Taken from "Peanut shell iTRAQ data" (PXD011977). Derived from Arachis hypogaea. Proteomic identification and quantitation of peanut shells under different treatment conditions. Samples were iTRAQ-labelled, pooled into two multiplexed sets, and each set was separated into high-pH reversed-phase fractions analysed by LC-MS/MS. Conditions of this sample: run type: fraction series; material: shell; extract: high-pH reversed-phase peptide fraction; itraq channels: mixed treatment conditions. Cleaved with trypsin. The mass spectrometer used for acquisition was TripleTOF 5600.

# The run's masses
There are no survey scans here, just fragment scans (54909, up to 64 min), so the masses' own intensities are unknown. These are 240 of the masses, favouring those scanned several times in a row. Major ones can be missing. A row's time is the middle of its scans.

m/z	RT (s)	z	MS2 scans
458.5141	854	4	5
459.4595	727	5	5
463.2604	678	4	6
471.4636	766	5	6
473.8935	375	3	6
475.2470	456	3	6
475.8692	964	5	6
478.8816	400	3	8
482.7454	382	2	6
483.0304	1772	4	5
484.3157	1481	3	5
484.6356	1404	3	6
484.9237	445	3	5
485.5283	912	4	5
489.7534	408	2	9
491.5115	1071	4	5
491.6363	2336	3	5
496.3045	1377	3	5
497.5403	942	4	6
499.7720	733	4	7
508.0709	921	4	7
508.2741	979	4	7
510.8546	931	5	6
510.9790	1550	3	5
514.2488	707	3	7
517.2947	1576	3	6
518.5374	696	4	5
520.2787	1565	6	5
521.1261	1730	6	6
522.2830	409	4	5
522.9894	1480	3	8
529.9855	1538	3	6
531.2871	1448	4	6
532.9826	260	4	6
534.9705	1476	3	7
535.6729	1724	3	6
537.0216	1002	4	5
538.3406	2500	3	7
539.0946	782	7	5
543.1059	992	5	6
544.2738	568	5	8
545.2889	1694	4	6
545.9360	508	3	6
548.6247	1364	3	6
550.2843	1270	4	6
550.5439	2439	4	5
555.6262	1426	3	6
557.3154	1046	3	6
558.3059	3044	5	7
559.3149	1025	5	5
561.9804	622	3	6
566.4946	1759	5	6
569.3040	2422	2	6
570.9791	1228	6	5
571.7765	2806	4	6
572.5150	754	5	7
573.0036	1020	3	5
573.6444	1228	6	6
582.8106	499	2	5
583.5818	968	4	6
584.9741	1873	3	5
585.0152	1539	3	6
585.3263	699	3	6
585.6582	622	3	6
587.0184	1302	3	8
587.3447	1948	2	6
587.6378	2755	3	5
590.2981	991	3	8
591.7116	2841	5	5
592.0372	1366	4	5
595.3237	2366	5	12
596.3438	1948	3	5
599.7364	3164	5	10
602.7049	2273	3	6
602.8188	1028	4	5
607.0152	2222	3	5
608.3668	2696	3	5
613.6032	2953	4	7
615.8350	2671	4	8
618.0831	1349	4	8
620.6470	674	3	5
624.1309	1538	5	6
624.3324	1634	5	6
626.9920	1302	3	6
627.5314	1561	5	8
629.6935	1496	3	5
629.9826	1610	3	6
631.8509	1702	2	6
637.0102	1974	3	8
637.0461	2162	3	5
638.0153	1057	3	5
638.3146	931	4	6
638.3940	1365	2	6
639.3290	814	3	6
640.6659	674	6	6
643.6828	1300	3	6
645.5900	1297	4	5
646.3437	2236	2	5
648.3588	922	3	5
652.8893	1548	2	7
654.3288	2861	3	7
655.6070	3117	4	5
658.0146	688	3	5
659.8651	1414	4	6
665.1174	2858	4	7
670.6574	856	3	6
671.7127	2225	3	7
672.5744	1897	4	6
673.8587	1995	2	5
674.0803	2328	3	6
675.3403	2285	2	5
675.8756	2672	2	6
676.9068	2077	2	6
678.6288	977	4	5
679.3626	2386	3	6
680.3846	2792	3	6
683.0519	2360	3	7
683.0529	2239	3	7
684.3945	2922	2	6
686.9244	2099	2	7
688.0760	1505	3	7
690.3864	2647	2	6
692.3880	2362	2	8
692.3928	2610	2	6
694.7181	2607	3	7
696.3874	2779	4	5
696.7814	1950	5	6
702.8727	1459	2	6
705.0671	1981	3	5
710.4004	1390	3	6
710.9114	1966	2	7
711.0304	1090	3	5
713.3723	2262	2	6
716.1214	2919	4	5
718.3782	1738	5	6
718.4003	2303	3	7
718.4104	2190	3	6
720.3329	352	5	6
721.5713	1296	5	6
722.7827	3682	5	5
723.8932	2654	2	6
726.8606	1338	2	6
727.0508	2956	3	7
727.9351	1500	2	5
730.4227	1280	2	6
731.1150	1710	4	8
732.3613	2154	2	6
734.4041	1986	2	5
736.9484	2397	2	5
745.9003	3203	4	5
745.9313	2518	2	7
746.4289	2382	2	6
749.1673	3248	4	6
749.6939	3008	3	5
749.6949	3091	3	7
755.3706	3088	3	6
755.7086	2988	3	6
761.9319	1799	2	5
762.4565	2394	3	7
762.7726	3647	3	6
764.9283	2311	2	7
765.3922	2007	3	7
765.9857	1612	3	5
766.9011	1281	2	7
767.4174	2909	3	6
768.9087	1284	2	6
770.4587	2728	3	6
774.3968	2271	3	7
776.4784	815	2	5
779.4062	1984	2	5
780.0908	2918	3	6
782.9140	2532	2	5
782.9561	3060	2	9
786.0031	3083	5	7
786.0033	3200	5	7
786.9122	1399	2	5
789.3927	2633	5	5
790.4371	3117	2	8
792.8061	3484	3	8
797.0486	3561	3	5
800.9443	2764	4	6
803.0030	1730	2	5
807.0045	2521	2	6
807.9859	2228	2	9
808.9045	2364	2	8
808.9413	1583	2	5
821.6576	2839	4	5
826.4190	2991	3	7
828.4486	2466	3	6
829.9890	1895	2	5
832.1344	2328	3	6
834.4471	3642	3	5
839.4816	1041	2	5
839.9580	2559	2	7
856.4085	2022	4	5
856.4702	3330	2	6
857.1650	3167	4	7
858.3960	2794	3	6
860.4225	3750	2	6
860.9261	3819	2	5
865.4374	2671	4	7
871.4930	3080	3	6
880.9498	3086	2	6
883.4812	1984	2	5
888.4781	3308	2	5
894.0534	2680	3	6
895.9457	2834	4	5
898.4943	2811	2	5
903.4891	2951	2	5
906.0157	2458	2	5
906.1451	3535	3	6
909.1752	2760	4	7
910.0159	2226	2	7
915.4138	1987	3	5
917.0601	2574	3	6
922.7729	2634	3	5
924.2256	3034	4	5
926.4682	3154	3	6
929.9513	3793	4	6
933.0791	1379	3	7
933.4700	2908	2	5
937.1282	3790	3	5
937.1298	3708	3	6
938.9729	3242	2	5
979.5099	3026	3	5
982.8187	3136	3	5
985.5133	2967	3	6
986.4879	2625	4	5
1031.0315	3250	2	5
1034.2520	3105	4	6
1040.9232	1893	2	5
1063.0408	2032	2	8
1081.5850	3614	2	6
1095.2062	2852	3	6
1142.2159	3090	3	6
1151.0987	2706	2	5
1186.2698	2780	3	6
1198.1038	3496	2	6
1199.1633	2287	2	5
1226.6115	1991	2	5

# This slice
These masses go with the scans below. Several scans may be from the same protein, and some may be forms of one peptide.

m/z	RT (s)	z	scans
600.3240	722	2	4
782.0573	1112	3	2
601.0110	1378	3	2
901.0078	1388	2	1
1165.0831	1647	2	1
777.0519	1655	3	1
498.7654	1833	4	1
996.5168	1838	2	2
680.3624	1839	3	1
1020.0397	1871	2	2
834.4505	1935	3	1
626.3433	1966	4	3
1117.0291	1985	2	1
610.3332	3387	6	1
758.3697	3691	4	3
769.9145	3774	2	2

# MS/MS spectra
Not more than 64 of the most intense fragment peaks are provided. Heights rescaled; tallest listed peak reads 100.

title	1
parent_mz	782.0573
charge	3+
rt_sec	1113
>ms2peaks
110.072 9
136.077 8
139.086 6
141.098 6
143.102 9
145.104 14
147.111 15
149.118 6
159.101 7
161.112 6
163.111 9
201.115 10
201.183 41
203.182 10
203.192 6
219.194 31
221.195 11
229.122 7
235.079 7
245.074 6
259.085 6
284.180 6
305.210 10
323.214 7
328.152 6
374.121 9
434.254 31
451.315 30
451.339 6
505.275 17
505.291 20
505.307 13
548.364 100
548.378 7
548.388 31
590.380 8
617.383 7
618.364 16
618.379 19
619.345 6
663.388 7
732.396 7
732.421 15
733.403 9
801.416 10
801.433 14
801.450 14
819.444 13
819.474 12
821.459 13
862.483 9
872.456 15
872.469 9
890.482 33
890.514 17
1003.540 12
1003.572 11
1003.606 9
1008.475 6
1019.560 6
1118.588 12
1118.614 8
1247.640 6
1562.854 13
Explained peaks: y1 +K[iTRAQ8plex] 451.315; y2 +P 548.364; y3 +D 663.388; y5 +SA 821.459; b1 +[iTRAQ8plex]-E 434.254; b2 +A 505.291; b3 +L 618.379; b4 +N 732.421; b5 +S 819.444; b6 +A 890.482; b7 +L 1003.572; b8 +D 1118.588; b9 +E 1247.640; b5-H2O 801.433; b6-H2O 872.469; a3 590.380; a6 862.483; intact tag 305.210
First choice: [iTRAQ8plex]-EALNSALDEEM[Oxidation]SADPK[iTRAQ8plex]
Assignment confidence: near certain
Protein: Pyruvate dehydrogenase E1 component subunit beta (Ahy_B04g071998, A0A444ZM49)

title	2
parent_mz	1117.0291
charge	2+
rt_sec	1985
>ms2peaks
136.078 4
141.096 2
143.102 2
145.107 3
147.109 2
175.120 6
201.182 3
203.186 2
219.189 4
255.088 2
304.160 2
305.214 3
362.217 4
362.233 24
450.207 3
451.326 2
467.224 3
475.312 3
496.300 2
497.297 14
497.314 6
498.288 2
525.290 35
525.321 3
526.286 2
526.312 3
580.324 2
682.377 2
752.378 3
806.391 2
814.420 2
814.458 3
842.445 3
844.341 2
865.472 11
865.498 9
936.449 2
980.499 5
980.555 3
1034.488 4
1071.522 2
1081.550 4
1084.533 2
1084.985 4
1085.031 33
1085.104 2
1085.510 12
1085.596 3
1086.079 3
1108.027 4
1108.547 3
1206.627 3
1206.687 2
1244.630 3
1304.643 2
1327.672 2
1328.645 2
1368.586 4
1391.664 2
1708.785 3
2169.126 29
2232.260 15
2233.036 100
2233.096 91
Explained peaks: y1 +R 175.120; y2 +E 304.160; y3 +Y 467.224; y7 865.472; y8 +D 980.499; y9 +T 1081.550; y10 +Y 1244.630; y11 +M[Oxidation] 1391.664; y14 +PGY 1708.785; b1 +[iTRAQ8plex]-G 362.233; b2 +Y 525.290; b5 +PGY 842.445; b9 1368.586; y3-NH3 450.207; a2 497.297; prec-H2O^2 1108.027; prec-NH3^2 1108.547; immonium Y 136.078; intact tag 305.214
First choice: [iTRAQ8plex]-GYPGYM[Oxidation]YTDLATIYER
Assignment confidence: near certain
Protein: PPC domain-containing protein (Ahy_B04g073551, A0A444ZQT9)

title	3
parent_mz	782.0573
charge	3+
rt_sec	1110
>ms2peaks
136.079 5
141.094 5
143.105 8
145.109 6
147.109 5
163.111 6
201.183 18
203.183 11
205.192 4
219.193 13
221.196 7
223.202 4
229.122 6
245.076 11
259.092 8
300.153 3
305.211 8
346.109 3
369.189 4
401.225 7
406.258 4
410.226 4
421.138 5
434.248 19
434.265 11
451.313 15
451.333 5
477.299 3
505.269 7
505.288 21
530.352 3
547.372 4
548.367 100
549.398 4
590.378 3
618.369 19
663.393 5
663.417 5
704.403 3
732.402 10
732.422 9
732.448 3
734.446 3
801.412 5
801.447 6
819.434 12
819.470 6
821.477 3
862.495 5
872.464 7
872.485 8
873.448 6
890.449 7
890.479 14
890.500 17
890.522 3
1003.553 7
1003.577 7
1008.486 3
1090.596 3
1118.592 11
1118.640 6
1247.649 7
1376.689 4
Same precursor as scan 1 and at about the same time. Shared peaks include scan 1's b6, b7, b8, b9, y1, y2, y3 and y5.
Explained peaks: y1 +K[iTRAQ8plex] 451.313; y2 +P 548.367; y3 +D 663.393; y4 +A 734.446; y5 +S 821.477; b1 +[iTRAQ8plex]-E 434.248; b2 +A 505.288; b3 +L 618.369; b4 +N 732.422; b5 +S 819.434; b6 +A 890.479; b7 +L 1003.577; b8 +D 1118.592; b9 +E 1247.649; b10 +E 1376.689; b5-H2O 801.447; b6-H2O 872.485; b6-NH3 873.448; a1 406.258; a2 477.299; a3 590.378; a8 1090.596; DE internal 245.076; EE internal 259.092; ALD internal 300.153; M[Oxidation]SAD internal 421.138; intact tag 305.211
First choice: [iTRAQ8plex]-EALNSALDEEM[Oxidation]SADPK[iTRAQ8plex]
Assignment confidence: near certain
Protein: Pyruvate dehydrogenase E1 component subunit beta (Ahy_B04g071998, A0A444ZM49)

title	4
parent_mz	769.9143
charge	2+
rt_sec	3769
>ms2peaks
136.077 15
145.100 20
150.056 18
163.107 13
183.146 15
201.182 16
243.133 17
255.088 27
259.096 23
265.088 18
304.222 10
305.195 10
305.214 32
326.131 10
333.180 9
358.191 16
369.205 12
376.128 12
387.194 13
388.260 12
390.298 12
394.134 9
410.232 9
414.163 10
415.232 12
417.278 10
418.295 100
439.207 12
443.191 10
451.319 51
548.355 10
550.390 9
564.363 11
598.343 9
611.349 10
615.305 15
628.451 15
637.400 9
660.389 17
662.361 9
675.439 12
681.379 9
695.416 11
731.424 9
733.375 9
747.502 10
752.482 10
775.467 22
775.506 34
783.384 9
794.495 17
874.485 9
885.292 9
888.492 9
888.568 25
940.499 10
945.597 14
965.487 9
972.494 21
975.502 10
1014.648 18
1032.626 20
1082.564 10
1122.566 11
Explained peaks: y1 +M 150.056; y2 +D 265.088; y3 +E 394.134; b1 +[iTRAQ8plex]-L 418.295; b4 +PLF 775.506; b5 +L 888.568; b6 +G 945.597; b7 +S 1032.626; b7-H2O 1014.648; a1 390.298; a4 747.502; intact tag 305.214
First choice: [iTRAQ8plex]-LPLFLGSLEDM
Assignment confidence: near certain
Protein: fructose-bisphosphatase (Ahy_B03g063337, A0A444ZWW0)

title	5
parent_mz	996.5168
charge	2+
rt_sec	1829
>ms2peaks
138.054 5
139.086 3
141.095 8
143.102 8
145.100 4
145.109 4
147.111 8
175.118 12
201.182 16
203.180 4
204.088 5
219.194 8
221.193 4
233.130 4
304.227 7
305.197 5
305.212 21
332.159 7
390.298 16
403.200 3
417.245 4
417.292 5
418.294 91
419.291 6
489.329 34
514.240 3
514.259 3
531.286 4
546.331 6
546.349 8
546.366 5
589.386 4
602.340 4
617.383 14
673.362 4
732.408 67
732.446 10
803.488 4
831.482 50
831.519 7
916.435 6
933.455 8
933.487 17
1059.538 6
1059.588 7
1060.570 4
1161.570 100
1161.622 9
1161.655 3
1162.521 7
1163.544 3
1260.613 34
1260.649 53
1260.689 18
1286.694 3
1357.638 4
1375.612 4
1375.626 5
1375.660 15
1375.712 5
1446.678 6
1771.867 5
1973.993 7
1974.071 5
Explained peaks: y1 +R 175.118; y3 +LE 417.245; y4 +N 531.286; y6 +AA 673.362; y8 +PY 933.487; y10 +PM 1161.570; y11 +V 1260.649; y12 +D 1375.660; y13 +A 1446.678; b1 +[iTRAQ8plex]-I 418.294; b2 +A 489.329; b3 +G 546.349; b4 +A 617.383; b5 +D 732.408; b6 +V 831.482; b8 +PM 1059.588; y4-NH3 514.259; y8-NH3 916.435; y12-H2O 1357.638; a1 390.298; a6 803.488; PYA internal 332.159; intact tag 305.212
First choice: [iTRAQ8plex]-IAGADVPMPYAANLER
Assignment confidence: near certain
Protein: Pyruvate dehydrogenase E1 component subunit beta (Ahy_B04g071998, A0A444ZM49)

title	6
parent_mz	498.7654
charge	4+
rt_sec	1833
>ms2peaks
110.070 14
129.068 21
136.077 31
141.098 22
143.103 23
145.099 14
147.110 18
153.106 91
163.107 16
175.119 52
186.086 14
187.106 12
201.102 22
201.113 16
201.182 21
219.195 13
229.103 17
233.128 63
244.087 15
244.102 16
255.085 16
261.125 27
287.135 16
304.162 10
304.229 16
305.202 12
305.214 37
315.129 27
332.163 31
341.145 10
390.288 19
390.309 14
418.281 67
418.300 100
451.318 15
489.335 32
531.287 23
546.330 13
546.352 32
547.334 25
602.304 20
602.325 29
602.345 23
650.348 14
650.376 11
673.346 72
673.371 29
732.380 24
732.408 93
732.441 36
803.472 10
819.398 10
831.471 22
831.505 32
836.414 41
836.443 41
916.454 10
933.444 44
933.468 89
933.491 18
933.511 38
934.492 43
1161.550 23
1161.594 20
The same neutral mass as scan 5, at another charge and at about the same time. Recurring here: scan 5's b3, b5, b6, y1, y4, y6, y8 and y10.
Explained peaks: y1 +R 175.119; y2 +E 304.162; y4 +NL 531.287; y5 +A 602.325; y6 +A 673.371; y7 +Y 836.414; y8 +P 933.468; y10 +PM 1161.594; b1 +[iTRAQ8plex]-I 418.300; b2 +A 489.335; b3 +G 546.352; b5 +AD 732.408; b6 +V 831.471; y2-NH3 287.135; y7-NH3 819.398; y8-NH3 916.454; a1 390.309; AGAD internal 315.129; PYA internal 332.163; immonium Y 136.077; intact tag 305.214
First choice: [iTRAQ8plex]-IAGADVPMPYAANLER
Assignment confidence: near certain
Protein: Pyruvate dehydrogenase E1 component subunit beta (Ahy_B04g071998, A0A444ZM49)

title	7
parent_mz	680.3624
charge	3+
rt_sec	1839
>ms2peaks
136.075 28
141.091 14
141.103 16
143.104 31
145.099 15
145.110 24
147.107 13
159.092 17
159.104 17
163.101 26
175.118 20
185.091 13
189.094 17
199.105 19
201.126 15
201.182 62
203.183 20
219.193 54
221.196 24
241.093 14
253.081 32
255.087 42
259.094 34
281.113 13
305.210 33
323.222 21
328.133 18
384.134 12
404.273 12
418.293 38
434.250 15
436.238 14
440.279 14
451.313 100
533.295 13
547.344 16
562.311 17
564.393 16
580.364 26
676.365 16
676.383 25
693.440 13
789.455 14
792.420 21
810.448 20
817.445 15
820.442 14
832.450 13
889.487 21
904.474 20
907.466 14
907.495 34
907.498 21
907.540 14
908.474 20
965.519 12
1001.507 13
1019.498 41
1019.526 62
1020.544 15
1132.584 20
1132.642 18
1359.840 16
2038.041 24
Explained peaks: y1 +K[iTRAQ8plex] 451.313; y2 +E 580.364; y4 +TE 810.448; y5 +P 907.498; b1 +[iTRAQ8plex]-L 418.293; b2 +E 547.344; b3 +E 676.383; b4 +L 789.455; b6 +DD 1019.526; b7 +L 1132.584; y5-H2O 889.487; b6-H2O 1001.507; intact tag 305.210
First choice: [iTRAQ8plex]-LEELDDLPTEEK[iTRAQ8plex]
Assignment confidence: near certain
Protein: fructose-bisphosphatase (Ahy_B03g063337, A0A444ZWW0)

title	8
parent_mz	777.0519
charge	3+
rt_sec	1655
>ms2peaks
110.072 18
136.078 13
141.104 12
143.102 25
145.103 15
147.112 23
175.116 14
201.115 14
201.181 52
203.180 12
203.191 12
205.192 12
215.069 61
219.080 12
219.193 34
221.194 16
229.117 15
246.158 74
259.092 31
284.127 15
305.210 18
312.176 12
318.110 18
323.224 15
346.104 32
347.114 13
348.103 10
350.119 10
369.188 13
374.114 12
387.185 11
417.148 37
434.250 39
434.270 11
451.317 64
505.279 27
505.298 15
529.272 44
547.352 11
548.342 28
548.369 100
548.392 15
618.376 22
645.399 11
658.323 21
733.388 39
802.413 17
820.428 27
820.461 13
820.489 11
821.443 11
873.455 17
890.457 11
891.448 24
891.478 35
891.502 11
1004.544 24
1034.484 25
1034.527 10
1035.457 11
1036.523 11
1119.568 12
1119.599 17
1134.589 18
Against scan 1, the neutral mass is about 15.02 Da lighter. The peaks in common include that scan's b1, b2, b3, y1 and y2.
Explained peaks: y1 +K[iTRAQ8plex] 451.317; y2 +P 548.369; b1 +[iTRAQ8plex]-E 434.250; b2 +A 505.298; b3 +L 618.376; b5 +N[Deamidated]S 820.428; b6 +A 891.478; b7 +L 1004.544; b8 +D 1119.599; y3-H2O 645.399; b5-H2O 802.413; b6-H2O 873.455; ALN[Deamidated]S internal 387.185; intact tag 305.210
First choice: [iTRAQ8plex]-EALN[Deamidated]SALDEEMSADPK[iTRAQ8plex]
Assignment confidence: near certain
Protein: Pyruvate dehydrogenase E1 component subunit beta (Ahy_B04g071998, A0A444ZM49)

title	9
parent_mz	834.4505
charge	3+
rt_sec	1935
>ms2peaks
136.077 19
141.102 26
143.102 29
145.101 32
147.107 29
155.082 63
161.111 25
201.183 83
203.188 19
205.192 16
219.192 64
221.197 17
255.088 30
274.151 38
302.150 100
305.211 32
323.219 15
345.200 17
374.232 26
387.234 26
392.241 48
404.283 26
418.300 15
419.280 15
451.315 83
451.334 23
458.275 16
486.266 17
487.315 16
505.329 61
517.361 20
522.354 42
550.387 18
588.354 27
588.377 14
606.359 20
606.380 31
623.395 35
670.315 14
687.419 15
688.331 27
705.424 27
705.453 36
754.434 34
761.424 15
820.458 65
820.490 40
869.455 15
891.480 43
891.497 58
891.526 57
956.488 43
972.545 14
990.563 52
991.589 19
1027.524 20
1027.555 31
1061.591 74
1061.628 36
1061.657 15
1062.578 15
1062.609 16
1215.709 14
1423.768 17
Explained peaks: y1 +K[iTRAQ8plex] 451.315; y2 +A 522.354; y3 +T 623.395; y4 +M 754.434; y5 +D 869.455; y6 +S 956.488; y7 +A 1027.524; b1 +[iTRAQ8plex]-S 392.241; b2 +I 505.329; b3 +T 606.380; b4 +V 705.453; y11-H2O 1423.768; b2-H2O 487.315; b3-H2O 588.377; b4-H2O 687.419; b7-NH3 972.545; PGF internal 302.150; PGFIA internal 486.266; intact tag 305.211
First choice: [iTRAQ8plex]-SITVNAVAPGFIASDMTAK[iTRAQ8plex]
Assignment confidence: toss-up
Other contenders: [iTRAQ8plex]-SLTVNAVAPGFIASDMTAK[iTRAQ8plex] (toss-up)
Leucine and isoleucine cannot be told apart here.
Protein: 3-oxoacyl-[acyl-carrier-protein] reductase (Ahy_A10g050549, A0A445B9N4)

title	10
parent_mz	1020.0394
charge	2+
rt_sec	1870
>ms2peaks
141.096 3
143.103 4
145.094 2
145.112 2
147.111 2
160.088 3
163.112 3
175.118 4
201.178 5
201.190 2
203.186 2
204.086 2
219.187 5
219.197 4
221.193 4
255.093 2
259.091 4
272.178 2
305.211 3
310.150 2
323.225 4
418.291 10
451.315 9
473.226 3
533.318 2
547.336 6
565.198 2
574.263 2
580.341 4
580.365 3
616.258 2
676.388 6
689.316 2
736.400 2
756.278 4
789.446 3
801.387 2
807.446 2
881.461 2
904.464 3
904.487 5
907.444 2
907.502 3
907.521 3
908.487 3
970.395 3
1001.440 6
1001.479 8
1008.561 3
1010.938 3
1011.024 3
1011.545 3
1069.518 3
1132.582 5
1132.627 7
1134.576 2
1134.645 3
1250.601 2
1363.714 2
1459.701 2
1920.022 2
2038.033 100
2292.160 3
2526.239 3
The same neutral mass as scan 7, in a different charge state. Recurring here: scan 7's b1, b2, b3, b4, b7, y1, y2 and y5.
Explained peaks: y1 +K[iTRAQ8plex] 451.315; y2 +E 580.365; y5 +PTE 907.502; y9 1363.714; b1 +[iTRAQ8plex]-L 418.291; b2 +E 547.336; b3 +E 676.388; b4 +L 789.446; b5 +D 904.487; b7 +DL 1132.582; prec-H2O^2 1011.024; prec-NH3^2 1011.545; intact tag 305.211
First choice: [iTRAQ8plex]-LEELDDLPTEEK[iTRAQ8plex]
Assignment confidence: near certain
Protein: fructose-bisphosphatase (Ahy_B03g063337, A0A444ZWW0)

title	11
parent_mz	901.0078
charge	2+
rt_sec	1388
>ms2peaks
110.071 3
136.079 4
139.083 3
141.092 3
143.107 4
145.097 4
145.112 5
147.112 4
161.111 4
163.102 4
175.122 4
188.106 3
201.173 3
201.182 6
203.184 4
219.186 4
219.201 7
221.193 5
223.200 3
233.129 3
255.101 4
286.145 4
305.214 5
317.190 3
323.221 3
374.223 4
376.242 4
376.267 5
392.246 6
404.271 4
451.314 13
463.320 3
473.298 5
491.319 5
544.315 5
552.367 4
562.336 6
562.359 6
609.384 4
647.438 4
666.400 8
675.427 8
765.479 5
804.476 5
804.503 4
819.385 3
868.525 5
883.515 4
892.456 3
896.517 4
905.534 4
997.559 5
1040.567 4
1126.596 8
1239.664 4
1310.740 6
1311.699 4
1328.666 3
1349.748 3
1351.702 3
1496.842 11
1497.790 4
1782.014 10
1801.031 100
Explained peaks: y1 +K[iTRAQ8plex] 451.314; y2 +T 552.367; y3 +G 609.384; y4 +G 666.400; y5 +V 765.479; y6 +M 896.517; y7 +T 997.559; y8 +E 1126.596; y10 +AI 1310.740; b1 +[iTRAQ8plex]-S 392.246; b2 +V 491.319; b3 +A 562.359; b4 +I 675.427; b5 +E 804.476; b6 +T 905.534; b2-H2O 473.298; a2 463.320; a4 647.438; prec 1801.031; intact tag 305.214
First choice: [iTRAQ8plex]-SVAIETMVGGTK[iTRAQ8plex]
Assignment confidence: near certain
Protein: Arginine biosynthesis bifunctional protein ArgJ, chloroplastic (Ahy_A02g008149, A0A445EE38)

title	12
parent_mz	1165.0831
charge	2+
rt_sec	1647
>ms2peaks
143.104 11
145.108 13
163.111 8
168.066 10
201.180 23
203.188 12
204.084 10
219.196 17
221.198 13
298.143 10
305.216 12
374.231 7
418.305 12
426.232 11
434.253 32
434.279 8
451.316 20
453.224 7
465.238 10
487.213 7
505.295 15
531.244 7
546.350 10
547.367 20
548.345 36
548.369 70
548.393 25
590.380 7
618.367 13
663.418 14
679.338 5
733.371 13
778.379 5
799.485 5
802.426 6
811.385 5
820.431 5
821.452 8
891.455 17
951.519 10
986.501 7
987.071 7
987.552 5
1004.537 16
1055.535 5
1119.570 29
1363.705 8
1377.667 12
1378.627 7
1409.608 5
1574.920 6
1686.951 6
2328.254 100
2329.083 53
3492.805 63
The same neutral mass as scan 8, at another charge and at about the same time. Recurring here: scan 8's b1, b2, b3, b5, b7, y1 and y2.
Explained peaks: y1 +K[iTRAQ8plex] 451.316; y2 +P 548.369; y5 +SAD 821.452; b1 +[iTRAQ8plex]-E 434.253; b2 +A 505.295; b3 +L 618.367; b5 +N[Deamidated]S 820.431; b6 +A 891.455; b7 +L 1004.537; b8 +D 1119.570; b10 +EE 1377.667; b5-H2O 802.426; a3 590.380
First choice: [iTRAQ8plex]-EALN[Deamidated]SALDEEMSADPK[iTRAQ8plex]
Assignment confidence: very likely
Protein: Pyruvate dehydrogenase E1 component subunit beta (Ahy_B04g071998, A0A444ZM49)

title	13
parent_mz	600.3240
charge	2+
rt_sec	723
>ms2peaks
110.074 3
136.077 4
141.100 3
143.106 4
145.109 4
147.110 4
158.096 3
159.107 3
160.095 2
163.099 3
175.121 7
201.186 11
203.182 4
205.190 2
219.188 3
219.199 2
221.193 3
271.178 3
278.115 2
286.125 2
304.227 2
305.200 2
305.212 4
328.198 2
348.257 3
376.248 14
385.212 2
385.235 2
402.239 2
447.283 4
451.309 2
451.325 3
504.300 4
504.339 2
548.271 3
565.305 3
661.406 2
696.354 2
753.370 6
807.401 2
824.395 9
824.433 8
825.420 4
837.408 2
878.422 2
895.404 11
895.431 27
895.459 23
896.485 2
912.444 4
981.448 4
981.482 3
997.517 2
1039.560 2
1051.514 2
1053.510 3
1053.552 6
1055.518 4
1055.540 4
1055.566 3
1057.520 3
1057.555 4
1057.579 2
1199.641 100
Explained peaks: y1 +R 175.121; y4 +GGL 402.239; y5 +Y 565.305; y6 +M 696.354; y7 +G 753.370; y8 +A 824.395; b1 +[iTRAQ8plex]-A 376.248; b2 +A 447.283; b3 +G 504.300; b7 912.444; y2-NH3 271.178; y3-NH3 328.198; y4-NH3 385.212; y5-NH3 548.271; b6-H2O 837.408; a1 348.257; prec 1199.641; immonium Y 136.077; intact tag 305.212
First choice: [iTRAQ8plex]-AAGMYGGLR
Assignment confidence: near certain
Protein: Arginine biosynthesis bifunctional protein ArgJ, chloroplastic (Ahy_A02g008149, A0A445EE38)

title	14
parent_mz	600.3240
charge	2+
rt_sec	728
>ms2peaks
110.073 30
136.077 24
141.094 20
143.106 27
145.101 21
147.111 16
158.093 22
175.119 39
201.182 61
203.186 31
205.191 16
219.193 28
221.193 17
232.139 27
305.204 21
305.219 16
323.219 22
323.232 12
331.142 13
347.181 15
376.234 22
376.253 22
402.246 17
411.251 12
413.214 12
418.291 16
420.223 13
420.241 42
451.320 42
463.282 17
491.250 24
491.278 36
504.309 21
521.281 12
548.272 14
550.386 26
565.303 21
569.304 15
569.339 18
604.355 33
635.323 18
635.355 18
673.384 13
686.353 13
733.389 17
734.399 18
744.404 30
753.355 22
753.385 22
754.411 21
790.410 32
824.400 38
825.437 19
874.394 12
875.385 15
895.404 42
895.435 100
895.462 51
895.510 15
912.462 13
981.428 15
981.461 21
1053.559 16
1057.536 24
Same precursor as scan 13 and at about the same time. Shared peaks include scan 13's b1, b3, b7, y1, y4, y5, y7 and y8.
Explained peaks: y1 +R 175.119; y4 +GGL 402.246; y5 +Y 565.303; y7 +GM 753.385; y8 +A 824.400; b1 +[iTRAQ8plex]-A 376.253; b3 +AG 504.309; b4 +M 635.355; b7 +YGG 912.462; y1-NH3 158.093; y5-NH3 548.272; immonium Y 136.077
First choice: [iTRAQ8plex]-AAGMYGGLR
Assignment confidence: near certain
Protein: Arginine biosynthesis bifunctional protein ArgJ, chloroplastic (Ahy_A02g008149, A0A445EE38)

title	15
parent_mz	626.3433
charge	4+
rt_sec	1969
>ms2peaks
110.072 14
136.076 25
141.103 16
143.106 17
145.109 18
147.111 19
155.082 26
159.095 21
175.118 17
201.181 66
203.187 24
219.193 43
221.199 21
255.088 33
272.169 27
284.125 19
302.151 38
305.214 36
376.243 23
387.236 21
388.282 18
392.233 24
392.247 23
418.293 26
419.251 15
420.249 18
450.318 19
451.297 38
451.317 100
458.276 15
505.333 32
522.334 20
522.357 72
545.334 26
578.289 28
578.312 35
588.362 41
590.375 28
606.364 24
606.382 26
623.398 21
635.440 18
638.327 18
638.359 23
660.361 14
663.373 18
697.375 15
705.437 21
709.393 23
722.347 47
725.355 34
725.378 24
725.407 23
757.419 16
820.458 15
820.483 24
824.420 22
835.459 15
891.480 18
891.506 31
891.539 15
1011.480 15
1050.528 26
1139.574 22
Explained peaks: y1 +K[iTRAQ8plex] 451.317; y2 +A 522.357; y3 +T 623.398; b1 +[iTRAQ8plex]-S 392.247; b2 +L 505.333; b3 +T 606.382; b4 +V 705.437; b5 +N[Deamidated] 820.483; b6 +A 891.506; b3-H2O 588.362; PGF internal 302.151; intact tag 305.214
First choice: [iTRAQ8plex]-SLTVN[Deamidated]AVAPGFIASDMTAK[iTRAQ8plex]
Assignment confidence: likely
Other contenders: [iTRAQ8plex]-SITVN[Deamidated]AVAPGFIASDMTAK[iTRAQ8plex] (long shot)
Leucine and isoleucine cannot be told apart here.
Protein: 3-oxoacyl-[acyl-carrier-protein] reductase (Ahy_A10g050549, A0A445B9N4)

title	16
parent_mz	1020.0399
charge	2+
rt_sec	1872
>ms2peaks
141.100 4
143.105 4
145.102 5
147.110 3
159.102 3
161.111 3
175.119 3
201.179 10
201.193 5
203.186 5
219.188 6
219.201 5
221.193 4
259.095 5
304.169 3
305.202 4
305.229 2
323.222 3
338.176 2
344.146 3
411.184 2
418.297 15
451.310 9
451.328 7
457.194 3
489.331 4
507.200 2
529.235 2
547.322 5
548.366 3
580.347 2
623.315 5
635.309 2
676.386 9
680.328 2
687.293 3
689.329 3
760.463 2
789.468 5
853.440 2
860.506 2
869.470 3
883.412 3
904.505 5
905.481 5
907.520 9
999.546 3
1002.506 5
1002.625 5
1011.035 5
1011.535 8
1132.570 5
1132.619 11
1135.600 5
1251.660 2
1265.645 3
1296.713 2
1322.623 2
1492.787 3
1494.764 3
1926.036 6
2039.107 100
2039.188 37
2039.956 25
Same neutral mass as scan 7, in a different charge state. Shared peaks include scan 7's b1, b3, b4 and y1.
Explained peaks: y1 +K[iTRAQ8plex] 451.310; y5 907.520; y7 +DL 1135.600; y10 +ELD 1492.787; b1 +[iTRAQ8plex]-L 418.297; b3 +EE 676.386; b4 +L 789.468; b5 +D 904.505; b7 +DL 1132.619; prec-H2O^2 1011.035; prec-NH3^2 1011.535; prec 2039.107
First choice: [iTRAQ8plex]-LEELDDLPTEEK[iTRAQ8plex]
Assignment confidence: near certain
Protein: fructose-bisphosphatase (Ahy_B03g063337, A0A444ZWW0)

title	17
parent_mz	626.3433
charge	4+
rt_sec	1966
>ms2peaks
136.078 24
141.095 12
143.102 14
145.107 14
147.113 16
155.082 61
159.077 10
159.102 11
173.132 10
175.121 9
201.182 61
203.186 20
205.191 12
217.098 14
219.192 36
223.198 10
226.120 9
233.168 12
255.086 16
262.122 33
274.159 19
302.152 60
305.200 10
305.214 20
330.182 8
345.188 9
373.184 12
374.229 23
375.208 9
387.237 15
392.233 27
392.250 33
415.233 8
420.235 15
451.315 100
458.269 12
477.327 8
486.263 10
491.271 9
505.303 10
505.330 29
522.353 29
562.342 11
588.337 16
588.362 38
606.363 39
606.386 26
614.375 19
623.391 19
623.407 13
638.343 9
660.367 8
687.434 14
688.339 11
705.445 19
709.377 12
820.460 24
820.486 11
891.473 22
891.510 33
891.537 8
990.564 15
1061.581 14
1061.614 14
Explained peaks: y1 +K[iTRAQ8plex] 451.315; y2 +A 522.353; y3 +T 623.407; b1 +[iTRAQ8plex]-S 392.250; b2 +L 505.330; b3 +T 606.386; b4 +V 705.445; b5 +N[Deamidated] 820.460; b6 +A 891.510; b7 +V 990.564; b8 +A 1061.614; b3-H2O 588.362; b4-H2O 687.434; a2 477.327; APG internal 226.120; PGF internal 302.152; PGFI internal 415.233; intact tag 305.214
First choice: [iTRAQ8plex]-SLTVN[Deamidated]AVAPGFIASDMTAK[iTRAQ8plex]
Assignment confidence: likely
Other contenders: [iTRAQ8plex]-SITVN[Deamidated]AVAPGFIASDMTAK[iTRAQ8plex] (long shot)
Leucine and isoleucine cannot be told apart here.
Protein: 3-oxoacyl-[acyl-carrier-protein] reductase (Ahy_A10g050549, A0A445B9N4)

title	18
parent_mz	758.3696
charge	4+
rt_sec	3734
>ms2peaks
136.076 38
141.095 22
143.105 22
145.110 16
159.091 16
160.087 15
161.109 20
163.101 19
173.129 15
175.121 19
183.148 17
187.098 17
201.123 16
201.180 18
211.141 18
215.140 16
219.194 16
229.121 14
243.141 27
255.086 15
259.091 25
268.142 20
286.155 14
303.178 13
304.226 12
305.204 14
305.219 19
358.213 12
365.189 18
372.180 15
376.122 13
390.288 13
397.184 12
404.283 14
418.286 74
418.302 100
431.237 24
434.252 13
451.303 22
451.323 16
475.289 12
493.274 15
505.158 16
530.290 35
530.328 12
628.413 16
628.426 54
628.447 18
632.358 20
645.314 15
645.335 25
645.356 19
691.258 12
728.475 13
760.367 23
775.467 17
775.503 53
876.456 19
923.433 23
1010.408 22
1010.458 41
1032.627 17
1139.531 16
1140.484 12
Compared with scan 4, this peptide measures about 1491.64 Da heavier. Shared peaks include that scan's b1, b4 and b7.
Explained peaks: y1 +R 175.121; y2 +Q 303.178; y3 +Q 431.237; y5 +DV 645.335; y6 +D 760.367; y7 +Y 923.433; y8 +S 1010.458; b1 +[iTRAQ8plex]-L 418.302; b3 +PL 628.426; b4 +F 775.503; b7 +LGS 1032.627; y2-NH3 286.155; PLF internal 358.213; EEL internal 372.180; EDM internal 376.122; EDME internal 505.158; immonium Y 136.076
First choice: [iTRAQ8plex]-LPLFLGSLEDMEELESYDDVQQR
Assignment confidence: near certain
Protein: fructose-bisphosphatase (Ahy_B03g063337, A0A444ZWW0)

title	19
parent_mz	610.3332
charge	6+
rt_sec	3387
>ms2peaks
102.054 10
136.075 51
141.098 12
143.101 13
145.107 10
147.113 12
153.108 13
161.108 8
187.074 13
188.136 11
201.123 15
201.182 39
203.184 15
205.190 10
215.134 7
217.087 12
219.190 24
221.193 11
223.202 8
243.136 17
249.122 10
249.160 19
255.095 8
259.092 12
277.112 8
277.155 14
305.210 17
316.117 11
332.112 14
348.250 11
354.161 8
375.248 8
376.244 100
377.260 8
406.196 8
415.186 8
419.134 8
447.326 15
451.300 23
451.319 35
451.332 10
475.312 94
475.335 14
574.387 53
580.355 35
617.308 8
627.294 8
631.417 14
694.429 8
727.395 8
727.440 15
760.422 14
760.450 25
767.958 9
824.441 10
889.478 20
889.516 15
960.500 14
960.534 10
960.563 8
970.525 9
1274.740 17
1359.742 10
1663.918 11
Explained peaks: y1 +K[iTRAQ8plex] 451.319; y2 +E 580.355; y3 +F 727.440; y5 +DK[iTRAQ8plex] 1274.740; y6^2 +L 694.429; y7^2 +F 767.958; b1 +[iTRAQ8plex]-A 376.244; b2 +V 475.312; b3 +V 574.387; b4 +G 631.417; b5 +E 760.450; b6 +E 889.478; b7 +A 960.534; a1 348.250; a2 447.326; LS internal 201.123; LE internal 243.136; LY-CO internal 249.160; EE internal 259.092; LY internal 277.155; YLE internal 406.196; DK[iTRAQ8plex]FE internal 824.441; immonium E 102.054; immonium Y 136.075
First choice: [iTRAQ8plex]-AVVGEEALSSEDLLYLEFLDK[iTRAQ8plex]FEK[iTRAQ8plex]
Assignment confidence: near certain
Protein: a variant or close relative of PPC domain-containing protein (Ahy_B04g073551, A0A444ZQT9)

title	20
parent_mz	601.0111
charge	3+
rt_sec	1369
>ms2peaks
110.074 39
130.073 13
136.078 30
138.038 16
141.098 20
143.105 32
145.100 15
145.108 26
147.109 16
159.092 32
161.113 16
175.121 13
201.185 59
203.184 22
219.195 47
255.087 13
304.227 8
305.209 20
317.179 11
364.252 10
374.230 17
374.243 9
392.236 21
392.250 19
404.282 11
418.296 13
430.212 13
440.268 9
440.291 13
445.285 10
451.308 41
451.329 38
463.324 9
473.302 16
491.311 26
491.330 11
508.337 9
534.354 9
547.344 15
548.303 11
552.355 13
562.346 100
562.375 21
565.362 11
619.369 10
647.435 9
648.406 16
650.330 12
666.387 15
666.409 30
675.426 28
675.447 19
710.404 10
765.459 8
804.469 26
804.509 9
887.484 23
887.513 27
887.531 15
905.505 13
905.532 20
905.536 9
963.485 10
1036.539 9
Same neutral mass as scan 11, in a different charge state and at about the same time. Shared peaks include that scan's b2, b3, b4, b5, b6, y1, y2 and y4.
Explained peaks: y1 +K[iTRAQ8plex] 451.308; y2 +T 552.355; y4 +GG 666.409; y5 +V 765.459; b1 +[iTRAQ8plex]-S 392.250; b2 +V 491.311; b3 +A 562.346; b4 +I 675.426; b5 +E 804.469; b6 +T 905.532; b7 +M 1036.539; y4-H2O 648.406; y5-H2O^2 374.243; b2-H2O 473.302; b6-H2O 887.513; a1 364.252; a2 463.324; a3 534.354; a4 647.435; intact tag 305.209
First choice: [iTRAQ8plex]-SVAIETMVGGTK[iTRAQ8plex]
Assignment confidence: near certain
Protein: Arginine biosynthesis bifunctional protein ArgJ, chloroplastic (Ahy_A02g008149, A0A445EE38)

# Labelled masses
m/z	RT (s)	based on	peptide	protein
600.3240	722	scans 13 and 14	[iTRAQ8plex]-AAGMYGGLR	Arginine biosynthesis bifunctional protein ArgJ, chloroplastic (A0A445EE38)
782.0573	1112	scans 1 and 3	[iTRAQ8plex]-EALNSALDEEM[Oxidation]SADPK[iTRAQ8plex]	Pyruvate dehydrogenase E1 component subunit beta (A0A444ZM49)
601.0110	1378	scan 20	[iTRAQ8plex]-SVAIETMVGGTK[iTRAQ8plex]	Arginine biosynthesis bifunctional protein ArgJ, chloroplastic (A0A445EE38)
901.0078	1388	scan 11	[iTRAQ8plex]-SVAIETMVGGTK[iTRAQ8plex]	Arginine biosynthesis bifunctional protein ArgJ, chloroplastic (A0A445EE38)
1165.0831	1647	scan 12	[iTRAQ8plex]-EALN[Deamidated]SALDEEMSADPK[iTRAQ8plex]	Pyruvate dehydrogenase E1 component subunit beta (A0A444ZM49)
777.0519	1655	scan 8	[iTRAQ8plex]-EALN[Deamidated]SALDEEMSADPK[iTRAQ8plex]	Pyruvate dehydrogenase E1 component subunit beta (A0A444ZM49)
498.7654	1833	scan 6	[iTRAQ8plex]-IAGADVPMPYAANLER	Pyruvate dehydrogenase E1 component subunit beta (A0A444ZM49)
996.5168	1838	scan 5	[iTRAQ8plex]-IAGADVPMPYAANLER	Pyruvate dehydrogenase E1 component subunit beta (A0A444ZM49)
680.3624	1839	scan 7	[iTRAQ8plex]-LEELDDLPTEEK[iTRAQ8plex]	fructose-bisphosphatase (A0A444ZWW0)
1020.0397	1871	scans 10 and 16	[iTRAQ8plex]-LEELDDLPTEEK[iTRAQ8plex]	fructose-bisphosphatase (A0A444ZWW0)
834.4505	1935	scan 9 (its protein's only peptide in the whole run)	[iTRAQ8plex]-SITVNAVAPGFIASDMTAK[iTRAQ8plex] (I or L uncertain)	3-oxoacyl-[acyl-carrier-protein] reductase (A0A445B9N4) (rests on one peptide)
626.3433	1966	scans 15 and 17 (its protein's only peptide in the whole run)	[iTRAQ8plex]-SLTVN[Deamidated]AVAPGFIASDMTAK[iTRAQ8plex] (I or L uncertain)	3-oxoacyl-[acyl-carrier-protein] reductase (A0A445B9N4) (rests on one peptide)
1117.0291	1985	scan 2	[iTRAQ8plex]-GYPGYM[Oxidation]YTDLATIYER	PPC domain-containing protein (A0A444ZQT9)
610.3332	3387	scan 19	[iTRAQ8plex]-AVVGEEALSSEDLLYLEFLDK[iTRAQ8plex]FEK[iTRAQ8plex]	a variant or close relative of PPC domain-containing protein (A0A444ZQT9)
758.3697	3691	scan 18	[iTRAQ8plex]-LPLFLGSLEDMEELESYDDVQQR	fructose-bisphosphatase (A0A444ZWW0)
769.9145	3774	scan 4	[iTRAQ8plex]-LPLFLGSLEDM	fructose-bisphosphatase (A0A444ZWW0)

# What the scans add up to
- Scans 1, 3, 5, 6, 8 and 12: 2 peptides of Pyruvate dehydrogenase E1 component subunit beta (Ahy_B04g071998, A0A444ZM49). These scans cover residues 31-46 and 330-345 of its 372 residues.
- Scans 2 and 19: 2 peptides of PPC domain-containing protein (Ahy_B04g073551, A0A444ZQT9) or of its close relatives.
- Scans 4, 7, 10, 16 and 18: 3 peptides of fructose-bisphosphatase (Ahy_B03g063337, A0A444ZWW0). These scans cover residues 140-151 and 313-335 of its 342 residues.
- Scans 9, 15 and 17: 2 peptides of 3-oxoacyl-[acyl-carrier-protein] reductase (Ahy_A10g050549, A0A445B9N4). These scans cover residues 337-355 of its 759 residues.
- Scans 11, 13, 14 and 20: 2 peptides of Arginine biosynthesis bifunctional protein ArgJ, chloroplastic (Ahy_A02g008149, A0A445EE38). These scans cover residues 76-84 and 221-232 of its 470 residues.